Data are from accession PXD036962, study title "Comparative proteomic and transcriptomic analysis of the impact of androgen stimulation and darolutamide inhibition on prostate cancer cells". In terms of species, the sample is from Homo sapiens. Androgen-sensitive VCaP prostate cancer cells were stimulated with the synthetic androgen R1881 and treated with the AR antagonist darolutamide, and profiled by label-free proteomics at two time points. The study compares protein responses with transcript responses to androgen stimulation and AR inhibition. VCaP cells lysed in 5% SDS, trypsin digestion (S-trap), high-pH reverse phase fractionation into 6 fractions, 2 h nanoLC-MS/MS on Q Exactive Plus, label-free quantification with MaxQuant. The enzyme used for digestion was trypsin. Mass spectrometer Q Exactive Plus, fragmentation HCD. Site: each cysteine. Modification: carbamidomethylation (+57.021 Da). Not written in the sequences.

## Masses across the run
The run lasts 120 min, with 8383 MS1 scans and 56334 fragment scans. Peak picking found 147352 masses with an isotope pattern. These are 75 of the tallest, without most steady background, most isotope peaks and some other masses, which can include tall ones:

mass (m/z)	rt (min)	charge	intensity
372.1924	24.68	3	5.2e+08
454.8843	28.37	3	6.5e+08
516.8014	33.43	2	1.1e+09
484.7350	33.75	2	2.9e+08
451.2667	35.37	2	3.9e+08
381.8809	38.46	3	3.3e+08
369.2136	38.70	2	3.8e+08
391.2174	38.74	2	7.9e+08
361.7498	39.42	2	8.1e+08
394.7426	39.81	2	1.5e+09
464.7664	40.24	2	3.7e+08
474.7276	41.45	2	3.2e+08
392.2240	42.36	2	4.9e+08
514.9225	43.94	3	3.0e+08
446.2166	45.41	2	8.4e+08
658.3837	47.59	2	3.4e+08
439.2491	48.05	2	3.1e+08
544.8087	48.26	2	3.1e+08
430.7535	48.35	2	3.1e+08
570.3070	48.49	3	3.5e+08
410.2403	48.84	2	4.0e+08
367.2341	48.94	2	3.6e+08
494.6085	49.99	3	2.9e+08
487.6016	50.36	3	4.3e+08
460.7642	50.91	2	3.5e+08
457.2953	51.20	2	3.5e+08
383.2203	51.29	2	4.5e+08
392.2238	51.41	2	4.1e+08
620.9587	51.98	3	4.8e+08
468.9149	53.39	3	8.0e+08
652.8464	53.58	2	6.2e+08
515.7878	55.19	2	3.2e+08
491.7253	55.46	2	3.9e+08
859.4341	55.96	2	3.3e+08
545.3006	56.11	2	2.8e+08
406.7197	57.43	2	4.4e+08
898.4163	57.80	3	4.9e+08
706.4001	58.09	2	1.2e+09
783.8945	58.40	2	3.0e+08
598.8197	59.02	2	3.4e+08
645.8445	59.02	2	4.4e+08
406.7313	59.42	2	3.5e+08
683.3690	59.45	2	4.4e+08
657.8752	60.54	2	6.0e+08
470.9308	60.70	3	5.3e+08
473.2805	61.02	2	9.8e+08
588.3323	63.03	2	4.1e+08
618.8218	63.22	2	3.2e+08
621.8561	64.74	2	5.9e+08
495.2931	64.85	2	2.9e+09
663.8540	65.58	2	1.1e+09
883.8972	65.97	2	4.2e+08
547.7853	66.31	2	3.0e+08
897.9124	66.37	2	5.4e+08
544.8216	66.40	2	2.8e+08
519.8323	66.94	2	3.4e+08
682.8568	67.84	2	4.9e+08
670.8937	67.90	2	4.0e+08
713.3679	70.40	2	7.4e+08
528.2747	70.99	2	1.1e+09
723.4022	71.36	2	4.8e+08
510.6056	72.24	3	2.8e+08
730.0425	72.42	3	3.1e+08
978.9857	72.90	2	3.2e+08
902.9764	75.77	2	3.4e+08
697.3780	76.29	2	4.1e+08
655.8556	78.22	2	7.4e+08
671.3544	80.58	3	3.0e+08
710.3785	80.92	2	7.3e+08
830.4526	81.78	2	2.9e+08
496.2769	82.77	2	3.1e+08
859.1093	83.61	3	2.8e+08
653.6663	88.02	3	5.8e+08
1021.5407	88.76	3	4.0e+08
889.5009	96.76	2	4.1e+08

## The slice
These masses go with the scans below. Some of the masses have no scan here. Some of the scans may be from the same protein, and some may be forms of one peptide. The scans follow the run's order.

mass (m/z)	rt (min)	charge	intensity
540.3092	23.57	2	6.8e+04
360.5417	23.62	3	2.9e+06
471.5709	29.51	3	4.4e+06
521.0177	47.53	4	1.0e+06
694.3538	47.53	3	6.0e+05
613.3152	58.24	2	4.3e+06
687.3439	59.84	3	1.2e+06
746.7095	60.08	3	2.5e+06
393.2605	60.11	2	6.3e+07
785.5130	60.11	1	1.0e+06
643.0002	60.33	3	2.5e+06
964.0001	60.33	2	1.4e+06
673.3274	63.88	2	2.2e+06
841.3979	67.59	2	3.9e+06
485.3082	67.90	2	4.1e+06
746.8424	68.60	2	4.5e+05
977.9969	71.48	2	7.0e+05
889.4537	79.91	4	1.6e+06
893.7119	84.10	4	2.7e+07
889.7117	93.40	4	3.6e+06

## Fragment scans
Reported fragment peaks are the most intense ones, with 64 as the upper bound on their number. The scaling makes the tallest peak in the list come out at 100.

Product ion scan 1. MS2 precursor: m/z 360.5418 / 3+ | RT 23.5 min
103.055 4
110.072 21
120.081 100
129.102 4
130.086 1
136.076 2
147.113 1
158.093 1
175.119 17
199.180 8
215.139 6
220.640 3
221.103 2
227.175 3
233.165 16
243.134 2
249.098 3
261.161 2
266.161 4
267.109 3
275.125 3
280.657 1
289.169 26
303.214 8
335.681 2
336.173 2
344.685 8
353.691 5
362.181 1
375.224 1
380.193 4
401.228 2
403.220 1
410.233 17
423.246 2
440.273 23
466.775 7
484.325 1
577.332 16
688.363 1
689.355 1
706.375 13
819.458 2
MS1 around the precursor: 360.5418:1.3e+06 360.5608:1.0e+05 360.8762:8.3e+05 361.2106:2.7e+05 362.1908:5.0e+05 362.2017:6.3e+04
Best match: FLLEHHKR, probability 99%
What each peak is: 120.081 is imm(F), 289.169 is y4(2+), 440.273 is y3, 110.072 is imm(H), 410.233 is y6(2+), 175.119 is y1, 233.165 is a2, 577.332 is y4, 706.375 is y5, 303.214 is y2, 344.685 is y5-H2O(2+), 199.180 is int. LL-CO, 466.775 is y7(2+), 215.139 is int. LE-CO, 353.691 is y5(2+), 266.161 is int. HK, 380.193 is int. LEH, 220.640 is y3(2+), 267.109 is int. EH, 275.125 is int. HH, 227.175 is int. LL, 249.098 is int. EH-H2O, 261.161 is b2, 423.246 is y3-NH3, 819.458 is y6, 243.134 is int. LE, 401.228 is y6-H2O(2+), 403.220 is int. HHK, 362.181 is int. LEH-H2O, 158.093 is y1-NH3, 280.657 is y4-NH3(2+), 688.363 is y5-H2O, 689.355 is y5-NH3

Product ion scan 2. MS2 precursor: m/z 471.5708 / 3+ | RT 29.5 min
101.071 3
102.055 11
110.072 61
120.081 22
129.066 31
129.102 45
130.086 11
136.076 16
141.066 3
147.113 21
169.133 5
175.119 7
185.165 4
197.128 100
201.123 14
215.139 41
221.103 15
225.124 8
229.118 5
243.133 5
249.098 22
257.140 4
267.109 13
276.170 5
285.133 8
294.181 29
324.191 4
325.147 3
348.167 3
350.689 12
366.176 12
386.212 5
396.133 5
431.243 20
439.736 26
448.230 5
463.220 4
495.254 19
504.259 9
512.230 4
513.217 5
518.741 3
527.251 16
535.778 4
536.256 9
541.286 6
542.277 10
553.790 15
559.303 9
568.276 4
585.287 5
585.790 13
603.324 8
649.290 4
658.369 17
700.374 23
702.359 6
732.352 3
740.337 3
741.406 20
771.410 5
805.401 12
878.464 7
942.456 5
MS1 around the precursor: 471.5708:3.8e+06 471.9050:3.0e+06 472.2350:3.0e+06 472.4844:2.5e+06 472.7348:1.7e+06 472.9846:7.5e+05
Best match: EIVEHM(ox)VQHFK, probability 99%
What each peak is: 110.072 is imm(H), 129.102 is y1-H2O, 215.139 is a2, 294.181 is y2, 120.081 is imm(F), 147.113 is y1, 741.406 is y6-CH4SO, 431.243 is y3, 658.369 is y5, 527.251 is y8-H2O(2+), 553.790 is y9-CH4SO(2+), 585.790 is y9(2+), 805.401 is y6, 366.176 is int. VEH, 130.086 is y1-NH3, 102.055 is a1, 542.277 is y4-NH3, 559.303 is y4, 504.259 is y8-CH4SO(2+), 536.256 is y8(2+), 225.124 is b2-H2O, 878.464 is y7-CH4SO, 541.286 is y4-H2O, 276.170 is y2-H2O, 243.133 is b2, 942.456 is y7, 512.230 is int. HM(ox)VQ, 463.220 is y7-NH3(2+), 324.191 is b3-H2O, 348.167 is int. VEH-H2O, 101.071 is imm(Q)

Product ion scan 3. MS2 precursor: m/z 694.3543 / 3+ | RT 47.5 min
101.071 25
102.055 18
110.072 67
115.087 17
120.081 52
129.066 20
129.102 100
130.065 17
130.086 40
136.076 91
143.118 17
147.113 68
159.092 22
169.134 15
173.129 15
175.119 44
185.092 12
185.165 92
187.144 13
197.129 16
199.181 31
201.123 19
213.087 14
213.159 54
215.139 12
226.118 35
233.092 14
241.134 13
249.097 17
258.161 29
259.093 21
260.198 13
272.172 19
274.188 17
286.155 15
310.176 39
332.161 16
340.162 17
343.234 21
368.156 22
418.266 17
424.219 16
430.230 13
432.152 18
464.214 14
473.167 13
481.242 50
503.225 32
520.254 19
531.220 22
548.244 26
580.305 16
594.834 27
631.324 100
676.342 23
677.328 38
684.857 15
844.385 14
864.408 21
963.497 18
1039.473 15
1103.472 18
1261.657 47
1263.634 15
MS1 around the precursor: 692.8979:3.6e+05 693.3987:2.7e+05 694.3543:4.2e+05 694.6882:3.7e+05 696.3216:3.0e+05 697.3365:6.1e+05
Best match: VLEEYSVPCAHAAHVTGLK, probability 90%
What each peak is: 631.324 is y12(2+), 129.102 is y1-H2O, 185.165 is a2, 136.076 is imm(Y), 147.113 is y1, 110.072 is imm(H), 213.159 is b2, 1261.657 is y12, 130.086 is y1-NH3, 201.123 is y4-NH3(2+), 102.055 is imm(E), 418.266 is y4, 260.198 is y2

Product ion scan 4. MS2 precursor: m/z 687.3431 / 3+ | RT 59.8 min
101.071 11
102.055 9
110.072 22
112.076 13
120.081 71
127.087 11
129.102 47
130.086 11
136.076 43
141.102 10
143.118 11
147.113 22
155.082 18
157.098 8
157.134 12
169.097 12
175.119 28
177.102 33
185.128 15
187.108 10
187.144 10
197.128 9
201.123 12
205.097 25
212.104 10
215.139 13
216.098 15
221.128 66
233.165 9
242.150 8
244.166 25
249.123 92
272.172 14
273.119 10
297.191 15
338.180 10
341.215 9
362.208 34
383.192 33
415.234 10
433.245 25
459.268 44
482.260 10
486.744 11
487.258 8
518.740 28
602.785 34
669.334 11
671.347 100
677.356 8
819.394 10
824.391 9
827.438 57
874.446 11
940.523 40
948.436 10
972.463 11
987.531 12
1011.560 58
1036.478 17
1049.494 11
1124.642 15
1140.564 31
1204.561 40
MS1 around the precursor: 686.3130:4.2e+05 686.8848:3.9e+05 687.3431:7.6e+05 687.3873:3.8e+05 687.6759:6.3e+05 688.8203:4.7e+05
Best match: LAQERM(ox)EEDLRESNPPK with an M+2 precursor, probability 75%; or anything else, probability 25%
What each peak is: 827.438 is y7, 129.102 is y1-H2O, 940.523 is y8, 244.166 is y2, 147.113 is y1, 185.128 is b2, 157.134 is a2, 130.086 is y1-NH3, 101.071 is imm(Q), 341.215 is y3, 102.055 is imm(E)

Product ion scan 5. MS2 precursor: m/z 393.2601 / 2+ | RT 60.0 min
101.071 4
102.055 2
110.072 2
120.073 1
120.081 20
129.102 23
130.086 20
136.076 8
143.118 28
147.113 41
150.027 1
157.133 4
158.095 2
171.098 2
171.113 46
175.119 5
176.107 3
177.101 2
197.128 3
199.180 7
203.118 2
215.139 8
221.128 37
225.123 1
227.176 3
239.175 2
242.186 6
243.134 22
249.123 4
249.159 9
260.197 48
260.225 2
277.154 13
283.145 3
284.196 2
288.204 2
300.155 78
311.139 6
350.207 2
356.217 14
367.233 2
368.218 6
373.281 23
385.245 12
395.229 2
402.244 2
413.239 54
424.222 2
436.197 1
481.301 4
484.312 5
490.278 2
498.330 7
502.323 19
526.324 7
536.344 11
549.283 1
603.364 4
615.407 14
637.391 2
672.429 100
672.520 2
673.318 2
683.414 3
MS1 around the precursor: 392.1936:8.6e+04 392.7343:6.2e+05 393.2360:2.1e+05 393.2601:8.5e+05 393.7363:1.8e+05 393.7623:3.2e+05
Best match: IGIEIIK, probability 99%
What each peak is: 672.429 is y6, 300.155 is int. GIE, 413.239 is b4, 260.197 is y2, 171.113 is b2, 147.113 is y1, 143.118 is a2, 129.102 is y1-H2O, 373.281 is y3, 243.134 is int. IE, 130.086 is y1-NH3, 502.323 is y4, 356.217 is int. IEI, 615.407 is y5, 385.245 is a4, 215.139 is int. IE-CO, 498.330 is a5, 526.324 is b5, 199.180 is int. II-CO, 242.186 is y2-H2O, 484.312 is y4-H2O, 227.176 is int. II, 284.196 is b3, 395.229 is b4-H2O, 102.055 is imm(E), 225.123 is int. IE-H2O

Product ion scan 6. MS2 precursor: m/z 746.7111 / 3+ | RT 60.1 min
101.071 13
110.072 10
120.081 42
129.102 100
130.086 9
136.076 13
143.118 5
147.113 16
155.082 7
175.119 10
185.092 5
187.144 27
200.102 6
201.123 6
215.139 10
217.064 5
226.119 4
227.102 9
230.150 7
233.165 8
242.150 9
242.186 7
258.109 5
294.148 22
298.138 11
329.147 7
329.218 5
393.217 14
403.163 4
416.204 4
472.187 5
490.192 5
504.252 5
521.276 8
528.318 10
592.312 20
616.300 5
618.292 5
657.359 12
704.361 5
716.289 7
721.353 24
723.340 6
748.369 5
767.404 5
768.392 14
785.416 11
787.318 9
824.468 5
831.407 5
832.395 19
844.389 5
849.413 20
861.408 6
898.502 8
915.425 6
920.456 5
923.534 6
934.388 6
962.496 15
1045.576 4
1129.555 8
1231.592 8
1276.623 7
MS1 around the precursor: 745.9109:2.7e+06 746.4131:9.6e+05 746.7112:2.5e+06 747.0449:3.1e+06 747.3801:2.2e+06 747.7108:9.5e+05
Best match: TLKPGTM(ox)SPEAFLQEAQVM(ox)K, probability 99%
What each peak is: 129.102 is y1-H2O, 120.081 is imm(F), 187.144 is a2, 721.353 is y6, 294.148 is y2, 849.413 is y7, 592.312 is y5, 147.113 is y1, 962.496 is y8, 393.217 is y3, 101.071 is imm(Q), 657.359 is y6-CH4SO, 785.416 is y7-CH4SO, 298.138 is int. PEA, 215.139 is b2, 528.318 is y5-CH4SO, 130.086 is y1-NH3, 521.276 is y4, 898.502 is y8-CH4SO, 1129.555 is b11, 329.147 is int. QEA, 1276.623 is b12, 230.150 is y2-CH4SO, 329.218 is y3-CH4SO, 831.407 is y7-H2O, 504.252 is y4-NH3, 403.163 is int. PGTM(ox), 416.204 is y7-H2O(2+)

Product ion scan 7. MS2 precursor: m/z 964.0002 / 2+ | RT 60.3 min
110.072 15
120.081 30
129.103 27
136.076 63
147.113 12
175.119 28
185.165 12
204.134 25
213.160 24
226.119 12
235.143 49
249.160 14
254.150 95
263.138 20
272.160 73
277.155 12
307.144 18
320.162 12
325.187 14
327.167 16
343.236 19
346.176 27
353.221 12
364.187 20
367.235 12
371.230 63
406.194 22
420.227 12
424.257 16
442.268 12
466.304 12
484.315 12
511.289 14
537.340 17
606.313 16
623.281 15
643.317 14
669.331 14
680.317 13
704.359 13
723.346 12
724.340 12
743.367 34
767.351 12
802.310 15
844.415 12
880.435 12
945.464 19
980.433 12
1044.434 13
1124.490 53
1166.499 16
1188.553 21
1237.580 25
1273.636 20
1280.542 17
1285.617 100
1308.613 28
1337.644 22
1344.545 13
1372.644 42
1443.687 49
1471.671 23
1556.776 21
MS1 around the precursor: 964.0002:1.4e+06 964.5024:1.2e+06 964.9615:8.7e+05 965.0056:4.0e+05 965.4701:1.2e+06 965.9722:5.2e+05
Best match: GTIVLASPGWTTHSISDGK, probability 99%
What each peak is: 1285.617 is y12, 254.150 is b3-H2O, 272.160 is b3, 371.230 is b4, 1443.687 is y14, 1372.644 is y13, 743.367 is y7, 129.103 is y1-H2O, 204.134 is y2, 213.160 is int. IV, 406.194 is y4, 1188.553 is y11, 1556.776 is y15, 945.464 is y9, 343.236 is a4, 537.340 is b6-H2O, 606.313 is y6, 110.072 is imm(H), 643.317 is y12(2+), 680.317 is int. PGWTTH, 185.165 is int. IV-CO, 844.415 is y8, 147.113 is y1, 484.315 is b5, 353.221 is b4-H2O, 466.304 is b5-H2O
Further peaks fit a co-eluting peptide: YVTAFNGELEDYM(ox)SDR/2 at m/z 963.41, with 175.119 is y1, 263.138 is b2, 364.187 is b3, 802.310 is y6, 1044.434 is y8, 1344.545 is y11

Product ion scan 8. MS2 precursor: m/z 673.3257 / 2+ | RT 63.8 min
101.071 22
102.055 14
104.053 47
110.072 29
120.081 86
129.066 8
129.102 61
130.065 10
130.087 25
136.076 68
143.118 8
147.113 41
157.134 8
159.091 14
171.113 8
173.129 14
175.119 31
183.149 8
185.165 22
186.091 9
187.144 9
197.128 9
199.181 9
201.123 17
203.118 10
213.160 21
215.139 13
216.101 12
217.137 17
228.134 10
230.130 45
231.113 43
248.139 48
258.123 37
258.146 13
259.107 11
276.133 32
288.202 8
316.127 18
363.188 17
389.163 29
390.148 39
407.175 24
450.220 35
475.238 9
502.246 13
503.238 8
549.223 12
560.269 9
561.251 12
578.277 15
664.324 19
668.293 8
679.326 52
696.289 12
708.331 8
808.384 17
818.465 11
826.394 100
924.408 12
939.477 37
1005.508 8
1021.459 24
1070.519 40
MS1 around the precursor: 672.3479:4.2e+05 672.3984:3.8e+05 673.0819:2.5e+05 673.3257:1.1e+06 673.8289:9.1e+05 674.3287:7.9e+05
Best match: QFMIFTQSSEK, probability 99%
What each peak is: 826.394 is y7, 120.081 is imm(F), 129.102 is y1-H2O, 679.326 is y6, 248.139 is a2, 104.053 is imm(M), 147.113 is y1, 1070.519 is y9, 390.148 is b3-NH3, 258.123 is b2-H2O, 939.477 is y8, 450.220 is y4, 276.133 is b2, 389.163 is b3-H2O, 130.087 is y1-NH3, 407.175 is b3, 101.071 is a1, 664.324 is prec-H2O(2+), 808.384 is y7-H2O, 363.188 is y3, 578.277 is y5, 102.055 is imm(E), 258.146 is y2-H2O, 502.246 is b4-H2O, 561.251 is y5-NH3, 259.107 is b2-NH3, 560.269 is y5-H2O, 503.238 is b4-NH3

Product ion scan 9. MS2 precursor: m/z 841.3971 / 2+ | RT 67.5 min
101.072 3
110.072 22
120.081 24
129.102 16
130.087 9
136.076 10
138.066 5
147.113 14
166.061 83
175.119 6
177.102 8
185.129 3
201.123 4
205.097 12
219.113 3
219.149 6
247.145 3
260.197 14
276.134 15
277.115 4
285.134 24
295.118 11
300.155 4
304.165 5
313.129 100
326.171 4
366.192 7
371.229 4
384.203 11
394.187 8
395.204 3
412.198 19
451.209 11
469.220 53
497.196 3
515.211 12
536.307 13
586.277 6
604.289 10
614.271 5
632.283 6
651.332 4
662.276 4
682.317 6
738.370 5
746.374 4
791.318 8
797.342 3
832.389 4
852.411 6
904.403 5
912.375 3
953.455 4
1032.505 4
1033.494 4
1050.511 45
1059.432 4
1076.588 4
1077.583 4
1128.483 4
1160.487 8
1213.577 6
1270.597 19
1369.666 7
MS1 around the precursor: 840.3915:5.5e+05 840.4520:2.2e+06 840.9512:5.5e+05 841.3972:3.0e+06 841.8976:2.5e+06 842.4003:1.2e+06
Best match: (fo)-HFVGYPTNSDFELK, probability 90%
What each peak is: 313.129 is b2, 166.061 is b1, 469.220 is b4, 1050.511 is y9, 120.081 is imm(F), 285.134 is a2, 110.072 is imm(H), 412.198 is b3, 1270.597 is y11, 129.102 is y1-H2O, 147.113 is y1, 260.197 is y2, 536.307 is y4, 515.211 is int. PTNSD, 295.118 is b2-H2O, 451.209 is b4-H2O, 384.203 is a3, 604.289 is a5, 136.076 is imm(Y), 130.087 is y1-NH3, 394.187 is b3-H2O, 1369.666 is y12, 632.283 is b5, 1213.577 is y10, 219.149 is int. FV-CO, 852.411 is y7, 738.370 is y6, 138.066 is a1, 304.165 is int. FVG, 614.271 is b5-H2O, 953.455 is y8, 1032.505 is y9-H2O, 832.389 is prec-H2O(2+), 662.276 is int. PTNSDF, 651.332 is y5, 371.229 is y3-H2O, 1128.483 is b10-H2O, 247.145 is int. FV

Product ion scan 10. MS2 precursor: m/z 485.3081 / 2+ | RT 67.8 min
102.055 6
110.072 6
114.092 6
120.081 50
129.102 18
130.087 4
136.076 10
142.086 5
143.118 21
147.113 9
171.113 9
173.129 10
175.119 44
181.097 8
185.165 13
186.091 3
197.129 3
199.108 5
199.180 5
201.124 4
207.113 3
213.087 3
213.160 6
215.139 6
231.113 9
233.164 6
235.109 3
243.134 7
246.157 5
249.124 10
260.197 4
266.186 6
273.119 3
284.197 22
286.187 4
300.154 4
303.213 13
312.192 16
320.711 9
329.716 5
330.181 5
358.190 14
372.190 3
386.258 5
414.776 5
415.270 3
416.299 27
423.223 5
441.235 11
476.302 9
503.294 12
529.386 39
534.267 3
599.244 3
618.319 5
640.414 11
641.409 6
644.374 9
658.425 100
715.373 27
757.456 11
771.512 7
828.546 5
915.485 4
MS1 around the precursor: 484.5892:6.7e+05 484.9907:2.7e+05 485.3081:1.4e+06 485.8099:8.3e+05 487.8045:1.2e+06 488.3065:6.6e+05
Best match: (fo)-IGIEIIKR, probability 90%
What each peak is: 658.425 is y5, 175.119 is y1, 529.386 is y4, 416.299 is y3, 284.197 is a3, 312.192 is b3, 303.213 is y2, 441.235 is b4, 640.414 is y5-H2O, 320.711 is y5-H2O(2+), 476.302 is prec-H2O(2+), 171.113 is a2, 181.097 is b2-H2O, 771.512 is y6, 243.134 is int. IE, 215.139 is int. IE-CO, 114.092 is a1, 102.055 is imm(E), 199.108 is b2, 329.716 is y5(2+), 423.223 is b4-H2O, 386.258 is y6(2+), 142.086 is b1, 286.187 is y2-NH3, 300.154 is int. GIE

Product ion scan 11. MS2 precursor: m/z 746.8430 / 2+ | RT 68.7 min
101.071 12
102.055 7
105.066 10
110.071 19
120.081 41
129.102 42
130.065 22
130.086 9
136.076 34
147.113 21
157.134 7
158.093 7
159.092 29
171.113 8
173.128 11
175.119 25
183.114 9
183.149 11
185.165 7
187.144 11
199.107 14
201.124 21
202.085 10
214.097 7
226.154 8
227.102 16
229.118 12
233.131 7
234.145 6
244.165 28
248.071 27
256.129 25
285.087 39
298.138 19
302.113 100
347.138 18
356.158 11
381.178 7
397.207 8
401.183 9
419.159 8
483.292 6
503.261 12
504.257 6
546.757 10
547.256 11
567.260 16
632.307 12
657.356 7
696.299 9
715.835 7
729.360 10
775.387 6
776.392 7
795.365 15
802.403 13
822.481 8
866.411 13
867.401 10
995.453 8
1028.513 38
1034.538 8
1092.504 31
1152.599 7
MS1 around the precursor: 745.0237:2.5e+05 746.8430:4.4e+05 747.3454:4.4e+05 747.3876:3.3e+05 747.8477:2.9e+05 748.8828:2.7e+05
Best match: WDVPEAVEWM(ox)SK, probability 99%
What each peak is: 302.113 is b2, 129.102 is y1-H2O, 1028.513 is y9-CH4SO, 1092.504 is y9, 159.092 is imm(W), 147.113 is y1, 298.138 is int. PEA, 567.260 is y4, 795.365 is y6, 866.411 is y7, 503.261 is y4-CH4SO, 632.307 is y5-CH4SO, 547.256 is y9(2+) M+1, 546.757 is y9(2+), 130.086 is y1-NH3, 696.299 is y5, 401.183 is b3, 995.453 is y8, 397.207 is int. VPEA, 102.055 is imm(E), 381.178 is y3, 234.145 is y2

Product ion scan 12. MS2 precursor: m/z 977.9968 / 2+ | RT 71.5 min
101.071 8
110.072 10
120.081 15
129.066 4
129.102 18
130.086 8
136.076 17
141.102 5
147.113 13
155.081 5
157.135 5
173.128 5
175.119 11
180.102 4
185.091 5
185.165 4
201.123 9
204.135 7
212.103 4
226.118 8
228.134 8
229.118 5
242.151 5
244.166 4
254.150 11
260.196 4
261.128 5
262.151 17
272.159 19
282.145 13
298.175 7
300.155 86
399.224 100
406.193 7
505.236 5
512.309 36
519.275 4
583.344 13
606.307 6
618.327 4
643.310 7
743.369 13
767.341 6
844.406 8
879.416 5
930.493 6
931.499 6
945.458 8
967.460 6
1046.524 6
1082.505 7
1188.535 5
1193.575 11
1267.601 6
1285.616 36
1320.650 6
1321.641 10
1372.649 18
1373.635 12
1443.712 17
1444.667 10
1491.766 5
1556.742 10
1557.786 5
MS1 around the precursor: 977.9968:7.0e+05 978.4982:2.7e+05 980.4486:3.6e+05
Compared with scan 7, this peptide measures about 27.99 Da heavier. Shared peaks include that scan's y4, y6, y7, y8, y9, y12, y12(2+) and y13. Moved by the same mass: that scan's b3 to 300.155, b4 to 399.224, b5 to 512.309.
Best match: (fo)-GTIVLASPGWTTHSISDGK, probability 90%
What each peak is: 399.224 is b4, 300.155 is b3, 512.309 is b5, 1285.616 is y12, 272.159 is a3, 1372.649 is y13, 129.102 is y1-H2O, 583.344 is b6, 282.145 is b3-H2O, 147.113 is y1, 743.369 is y7, 110.072 is imm(H), 201.123 is int. SI, 945.458 is y9, 844.406 is y8, 130.086 is y1-NH3, 204.135 is y2, 406.193 is y4, 643.310 is y12(2+), 606.307 is y6, 1267.601 is y12-H2O, 185.091 is int. SP, 173.128 is int. SI-CO, 155.081 is int. PG, 519.275 is y5

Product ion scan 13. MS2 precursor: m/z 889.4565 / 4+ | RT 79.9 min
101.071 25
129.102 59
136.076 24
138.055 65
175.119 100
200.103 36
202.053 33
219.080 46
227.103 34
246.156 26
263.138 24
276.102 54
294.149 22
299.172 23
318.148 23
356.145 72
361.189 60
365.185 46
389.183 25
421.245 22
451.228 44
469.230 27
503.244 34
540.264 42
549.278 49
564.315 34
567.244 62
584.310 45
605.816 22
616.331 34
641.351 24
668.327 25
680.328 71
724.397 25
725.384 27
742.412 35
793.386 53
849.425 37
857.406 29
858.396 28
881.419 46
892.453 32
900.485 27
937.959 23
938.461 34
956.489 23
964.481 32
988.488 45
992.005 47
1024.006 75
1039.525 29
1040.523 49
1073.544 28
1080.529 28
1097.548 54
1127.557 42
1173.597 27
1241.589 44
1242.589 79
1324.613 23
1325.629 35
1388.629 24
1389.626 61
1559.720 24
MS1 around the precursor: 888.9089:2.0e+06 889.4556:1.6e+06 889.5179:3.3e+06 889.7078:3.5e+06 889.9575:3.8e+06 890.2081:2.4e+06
Best match: QSKPVTTPEEIAQVATISAN(-nh3)GDKEIGNIISDAM(ox)K, probability 35%; or anything else, probability 65%
What each peak is: 1024.006 is y20(2+), 356.145 is int. PEE, 680.328 is y6, 567.244 is y5, 129.102 is y1-H2O, 1097.548 is b10, 793.386 is y15-H2O(2+), 549.278 is b10(2+), 992.005 is y20-CH4SO(2+), 365.185 is y3, 881.419 is y17(2+), 988.488 is y19(2+), 540.264 is b10-H2O(2+), 849.425 is y17-CH4SO(2+), 742.412 is b7, 503.244 is y5-CH4SO, 616.331 is y6-CH4SO, 938.461 is y27(3+), 964.481 is y9, 1073.544 is y21(2+), 1080.529 is b10-NH3, 725.384 is b7-NH3, 900.485 is y9-CH4SO, 469.230 is int. PEEI, 724.397 is b7-H2O, 668.327 is int. PEEIAQ, 101.071 is a1, 641.351 is b6, 937.959 is y18(2+), 956.489 is y19-CH4SO(2+), 299.172 is int. AQV, 605.816 is b11(2+), 294.149 is y2

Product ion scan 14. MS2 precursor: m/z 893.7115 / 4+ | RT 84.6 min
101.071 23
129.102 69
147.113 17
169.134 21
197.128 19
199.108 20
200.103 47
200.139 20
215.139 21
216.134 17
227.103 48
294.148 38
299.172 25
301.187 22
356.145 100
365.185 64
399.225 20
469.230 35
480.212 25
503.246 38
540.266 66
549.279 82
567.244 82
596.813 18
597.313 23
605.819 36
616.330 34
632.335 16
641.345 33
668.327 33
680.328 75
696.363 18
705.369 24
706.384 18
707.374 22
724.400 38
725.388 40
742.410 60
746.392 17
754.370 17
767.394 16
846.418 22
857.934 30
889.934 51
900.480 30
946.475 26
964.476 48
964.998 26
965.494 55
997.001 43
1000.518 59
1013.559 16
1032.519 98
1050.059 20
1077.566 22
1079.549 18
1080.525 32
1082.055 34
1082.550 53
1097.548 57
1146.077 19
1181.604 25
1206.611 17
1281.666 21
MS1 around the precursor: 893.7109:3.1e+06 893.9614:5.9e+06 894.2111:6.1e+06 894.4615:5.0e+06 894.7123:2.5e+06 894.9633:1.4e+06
Best match: QSKPVTTPEEIAQVATISANGDKEIGNIISDAM(ox)K, probability 99%
What each peak is: 356.145 is int. PEE, 1032.519 is y20(2+), 549.279 is b10(2+), 567.244 is y5, 680.328 is y6, 129.102 is y1-H2O, 540.266 is int. PEEIA, 365.185 is y3, 742.410 is b7, 1000.518 is y20-CH4SO(2+), 1097.548 is b10, 965.494 is y19-CH4SO(2+) M+1, 1082.550 is y21(2+) M+1, 889.934 is y17(2+), 964.476 is y9, 227.103 is int. PE, 200.103 is int. AQ, 997.001 is y19(2+), 725.388 is b7-NH3, 724.400 is b7-H2O, 503.246 is y5-CH4SO, 294.148 is y2, 605.819 is b11(2+), 469.230 is int. PEEI, 1082.055 is y21(2+), 616.330 is y6-CH4SO, 641.345 is b12(2+), 668.327 is int. PEEIAQ, 1080.525 is b10-NH3, 900.480 is y9-CH4SO, 857.934 is y17-CH4SO(2+), 964.998 is y19-CH4SO(2+), 946.475 is y18(2+), 1181.604 is y23(2+), 299.172 is int. AQV, 480.212 is y4, 705.369 is b13(2+), 101.071 is a1, 597.313 is b11-NH3(2+), 301.187 is y3-CH4SO, 1077.566 is y10, 846.418 is y16(2+), 169.134 is int. PV-CO, 215.139 is int. TI, 1281.666 is b12, 199.108 is int. TP, 1050.059 is y21-CH4SO(2+), 399.225 is int. PVTT, 197.128 is int. PV, 1146.077 is y22(2+), 596.813 is b11-H2O(2+), 696.363 is b13-H2O(2+), 216.134 is int. SK, 147.113 is y1, 746.392 is b14-NH3(2+), 1206.611 is y11, 1013.559 is y10-CH4SO, 632.335 is b12-H2O(2+)

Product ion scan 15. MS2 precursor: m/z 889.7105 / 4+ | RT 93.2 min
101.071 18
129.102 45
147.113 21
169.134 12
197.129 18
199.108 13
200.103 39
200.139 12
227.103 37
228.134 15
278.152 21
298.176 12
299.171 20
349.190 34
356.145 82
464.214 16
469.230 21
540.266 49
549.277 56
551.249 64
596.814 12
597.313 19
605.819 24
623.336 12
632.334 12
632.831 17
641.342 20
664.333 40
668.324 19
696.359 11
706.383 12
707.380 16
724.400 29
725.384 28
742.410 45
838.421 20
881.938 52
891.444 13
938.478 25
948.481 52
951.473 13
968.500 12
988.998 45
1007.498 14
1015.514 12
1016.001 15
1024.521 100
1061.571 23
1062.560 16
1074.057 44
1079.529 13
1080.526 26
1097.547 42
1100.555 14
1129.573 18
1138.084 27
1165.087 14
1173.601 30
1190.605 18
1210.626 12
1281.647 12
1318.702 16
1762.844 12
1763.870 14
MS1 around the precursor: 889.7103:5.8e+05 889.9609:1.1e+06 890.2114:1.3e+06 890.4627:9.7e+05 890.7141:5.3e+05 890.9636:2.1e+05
Compared with scan 14, this peptide measures about 16.00 Da lighter. Shared peaks include that scan's b7, b10, b10(2+), b11(2+), b12(2+) and y1. Shifted by that mass: scan 14's y2 to 278.152, y3 to 349.190, y4 to 464.214, y5 to 551.249, y6 to 664.333.
Best match: QSKPVTTPEEIAQVATISANGDKEIGNIISDAMK, probability 99%
What each peak is: 1024.521 is y20(2+), 356.145 is int. PEE, 551.249 is y5, 549.277 is b10(2+), 948.481 is y9, 881.938 is y17(2+), 540.266 is b10-H2O(2+), 742.410 is b7, 988.998 is y19(2+), 129.102 is y1-H2O, 1074.057 is y21(2+), 1097.547 is b10, 664.333 is y6, 200.103 is int. AQ, 227.103 is int. PE, 349.190 is y3, 1173.601 is y23(2+), 724.400 is b7-H2O, 725.384 is b7-NH3, 1138.084 is y22(2+), 1080.526 is b10-NH3, 938.478 is y18(2+), 605.819 is b11(2+), 1061.571 is y10, 278.152 is y2, 147.113 is y1, 469.230 is int. PEEI, 838.421 is y16(2+), 299.171 is int. AQV, 641.342 is b12(2+), 597.313 is b11-NH3(2+), 668.324 is int. PEEIAQ, 1190.605 is y11, 101.071 is a1, 1129.573 is y22-NH3(2+), 197.129 is int. PV, 632.831 is b12-NH3(2+), 464.214 is y4, 1318.702 is y12, 1016.001 is y20-NH3(2+), 228.134 is int. QV, 1165.087 is y23-NH3(2+), 199.108 is int. TP, 1079.529 is b10-H2O, 951.473 is b9-NH3, 169.134 is int. PV-CO, 596.814 is b11-H2O(2+), 1015.514 is y20-H2O(2+), 1210.626 is b11, 298.176 is int. PVT, 968.500 is b9, 1762.844 is y17, 632.334 is b12-H2O(2+), 200.139 is int. QV-CO, 696.359 is b13-H2O(2+)

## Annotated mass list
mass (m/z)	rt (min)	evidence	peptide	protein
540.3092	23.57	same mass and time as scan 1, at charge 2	FLLEHHKR	DCUN1D1
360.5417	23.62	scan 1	FLLEHHKR	DCUN1D1
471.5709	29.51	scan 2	EIVEHM(ox)VQHFK	AGO2
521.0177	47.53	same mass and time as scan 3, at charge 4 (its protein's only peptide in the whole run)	VLEEYSVPCAHAAHVTGLK	WDR6 (rests on one peptide)
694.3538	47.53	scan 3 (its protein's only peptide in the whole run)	VLEEYSVPCAHAAHVTGLK	WDR6 (rests on one peptide)
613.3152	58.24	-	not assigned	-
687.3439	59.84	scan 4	LAQERM(ox)EEDLRESNPPK with an M+2 precursor (uncertain)	TTC3, if the peptide is right
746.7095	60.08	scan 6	TLKPGTM(ox)SPEAFLQEAQVM(ox)K	SRC
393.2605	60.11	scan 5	IGIEIIK	HSPD1
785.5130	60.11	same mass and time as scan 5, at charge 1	IGIEIIK	HSPD1
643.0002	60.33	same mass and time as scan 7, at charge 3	GTIVLASPGWTTHSISDGK	PTGR1
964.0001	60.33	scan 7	GTIVLASPGWTTHSISDGK	PTGR1
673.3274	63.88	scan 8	QFMIFTQSSEK	DCUN1D1
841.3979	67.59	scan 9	(fo)-HFVGYPTNSDFELK	PTGR1
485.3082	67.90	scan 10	(fo)-IGIEIIKR	HSPD1
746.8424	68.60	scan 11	WDVPEAVEWM(ox)SK	ENOSF1
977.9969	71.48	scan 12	(fo)-GTIVLASPGWTTHSISDGK	PTGR1
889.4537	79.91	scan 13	QSKPVTTPEEIAQVATISAN(-nh3)GDKEIGNIISDAM(ox)K (only a guess)	HSPD1, if the peptide is right
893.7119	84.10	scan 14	QSKPVTTPEEIAQVATISANGDKEIGNIISDAM(ox)K	HSPD1
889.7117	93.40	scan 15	QSKPVTTPEEIAQVATISANGDKEIGNIISDAMK	HSPD1

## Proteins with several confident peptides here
- Scans 1 and 8: 2 peptides of DCN1-like protein 1 (DCUN1D1, Q96GG9). These scans cover residues 14-24 and 199-206 of its 259 residues.
- Scans 5, 10, 14 and 15: 3 peptides of 60 kDa heat shock protein, mitochondrial (HSPD1, P10809). These scans cover residues 158-191 and 463-470 of its 573 residues. Scan 13 may belong here too.
- Scans 7, 9 and 12: 2 peptides of Prostaglandin reductase 1 (PTGR1, Q14914). These scans cover residues 12-25 and 82-100 of its 329 residues.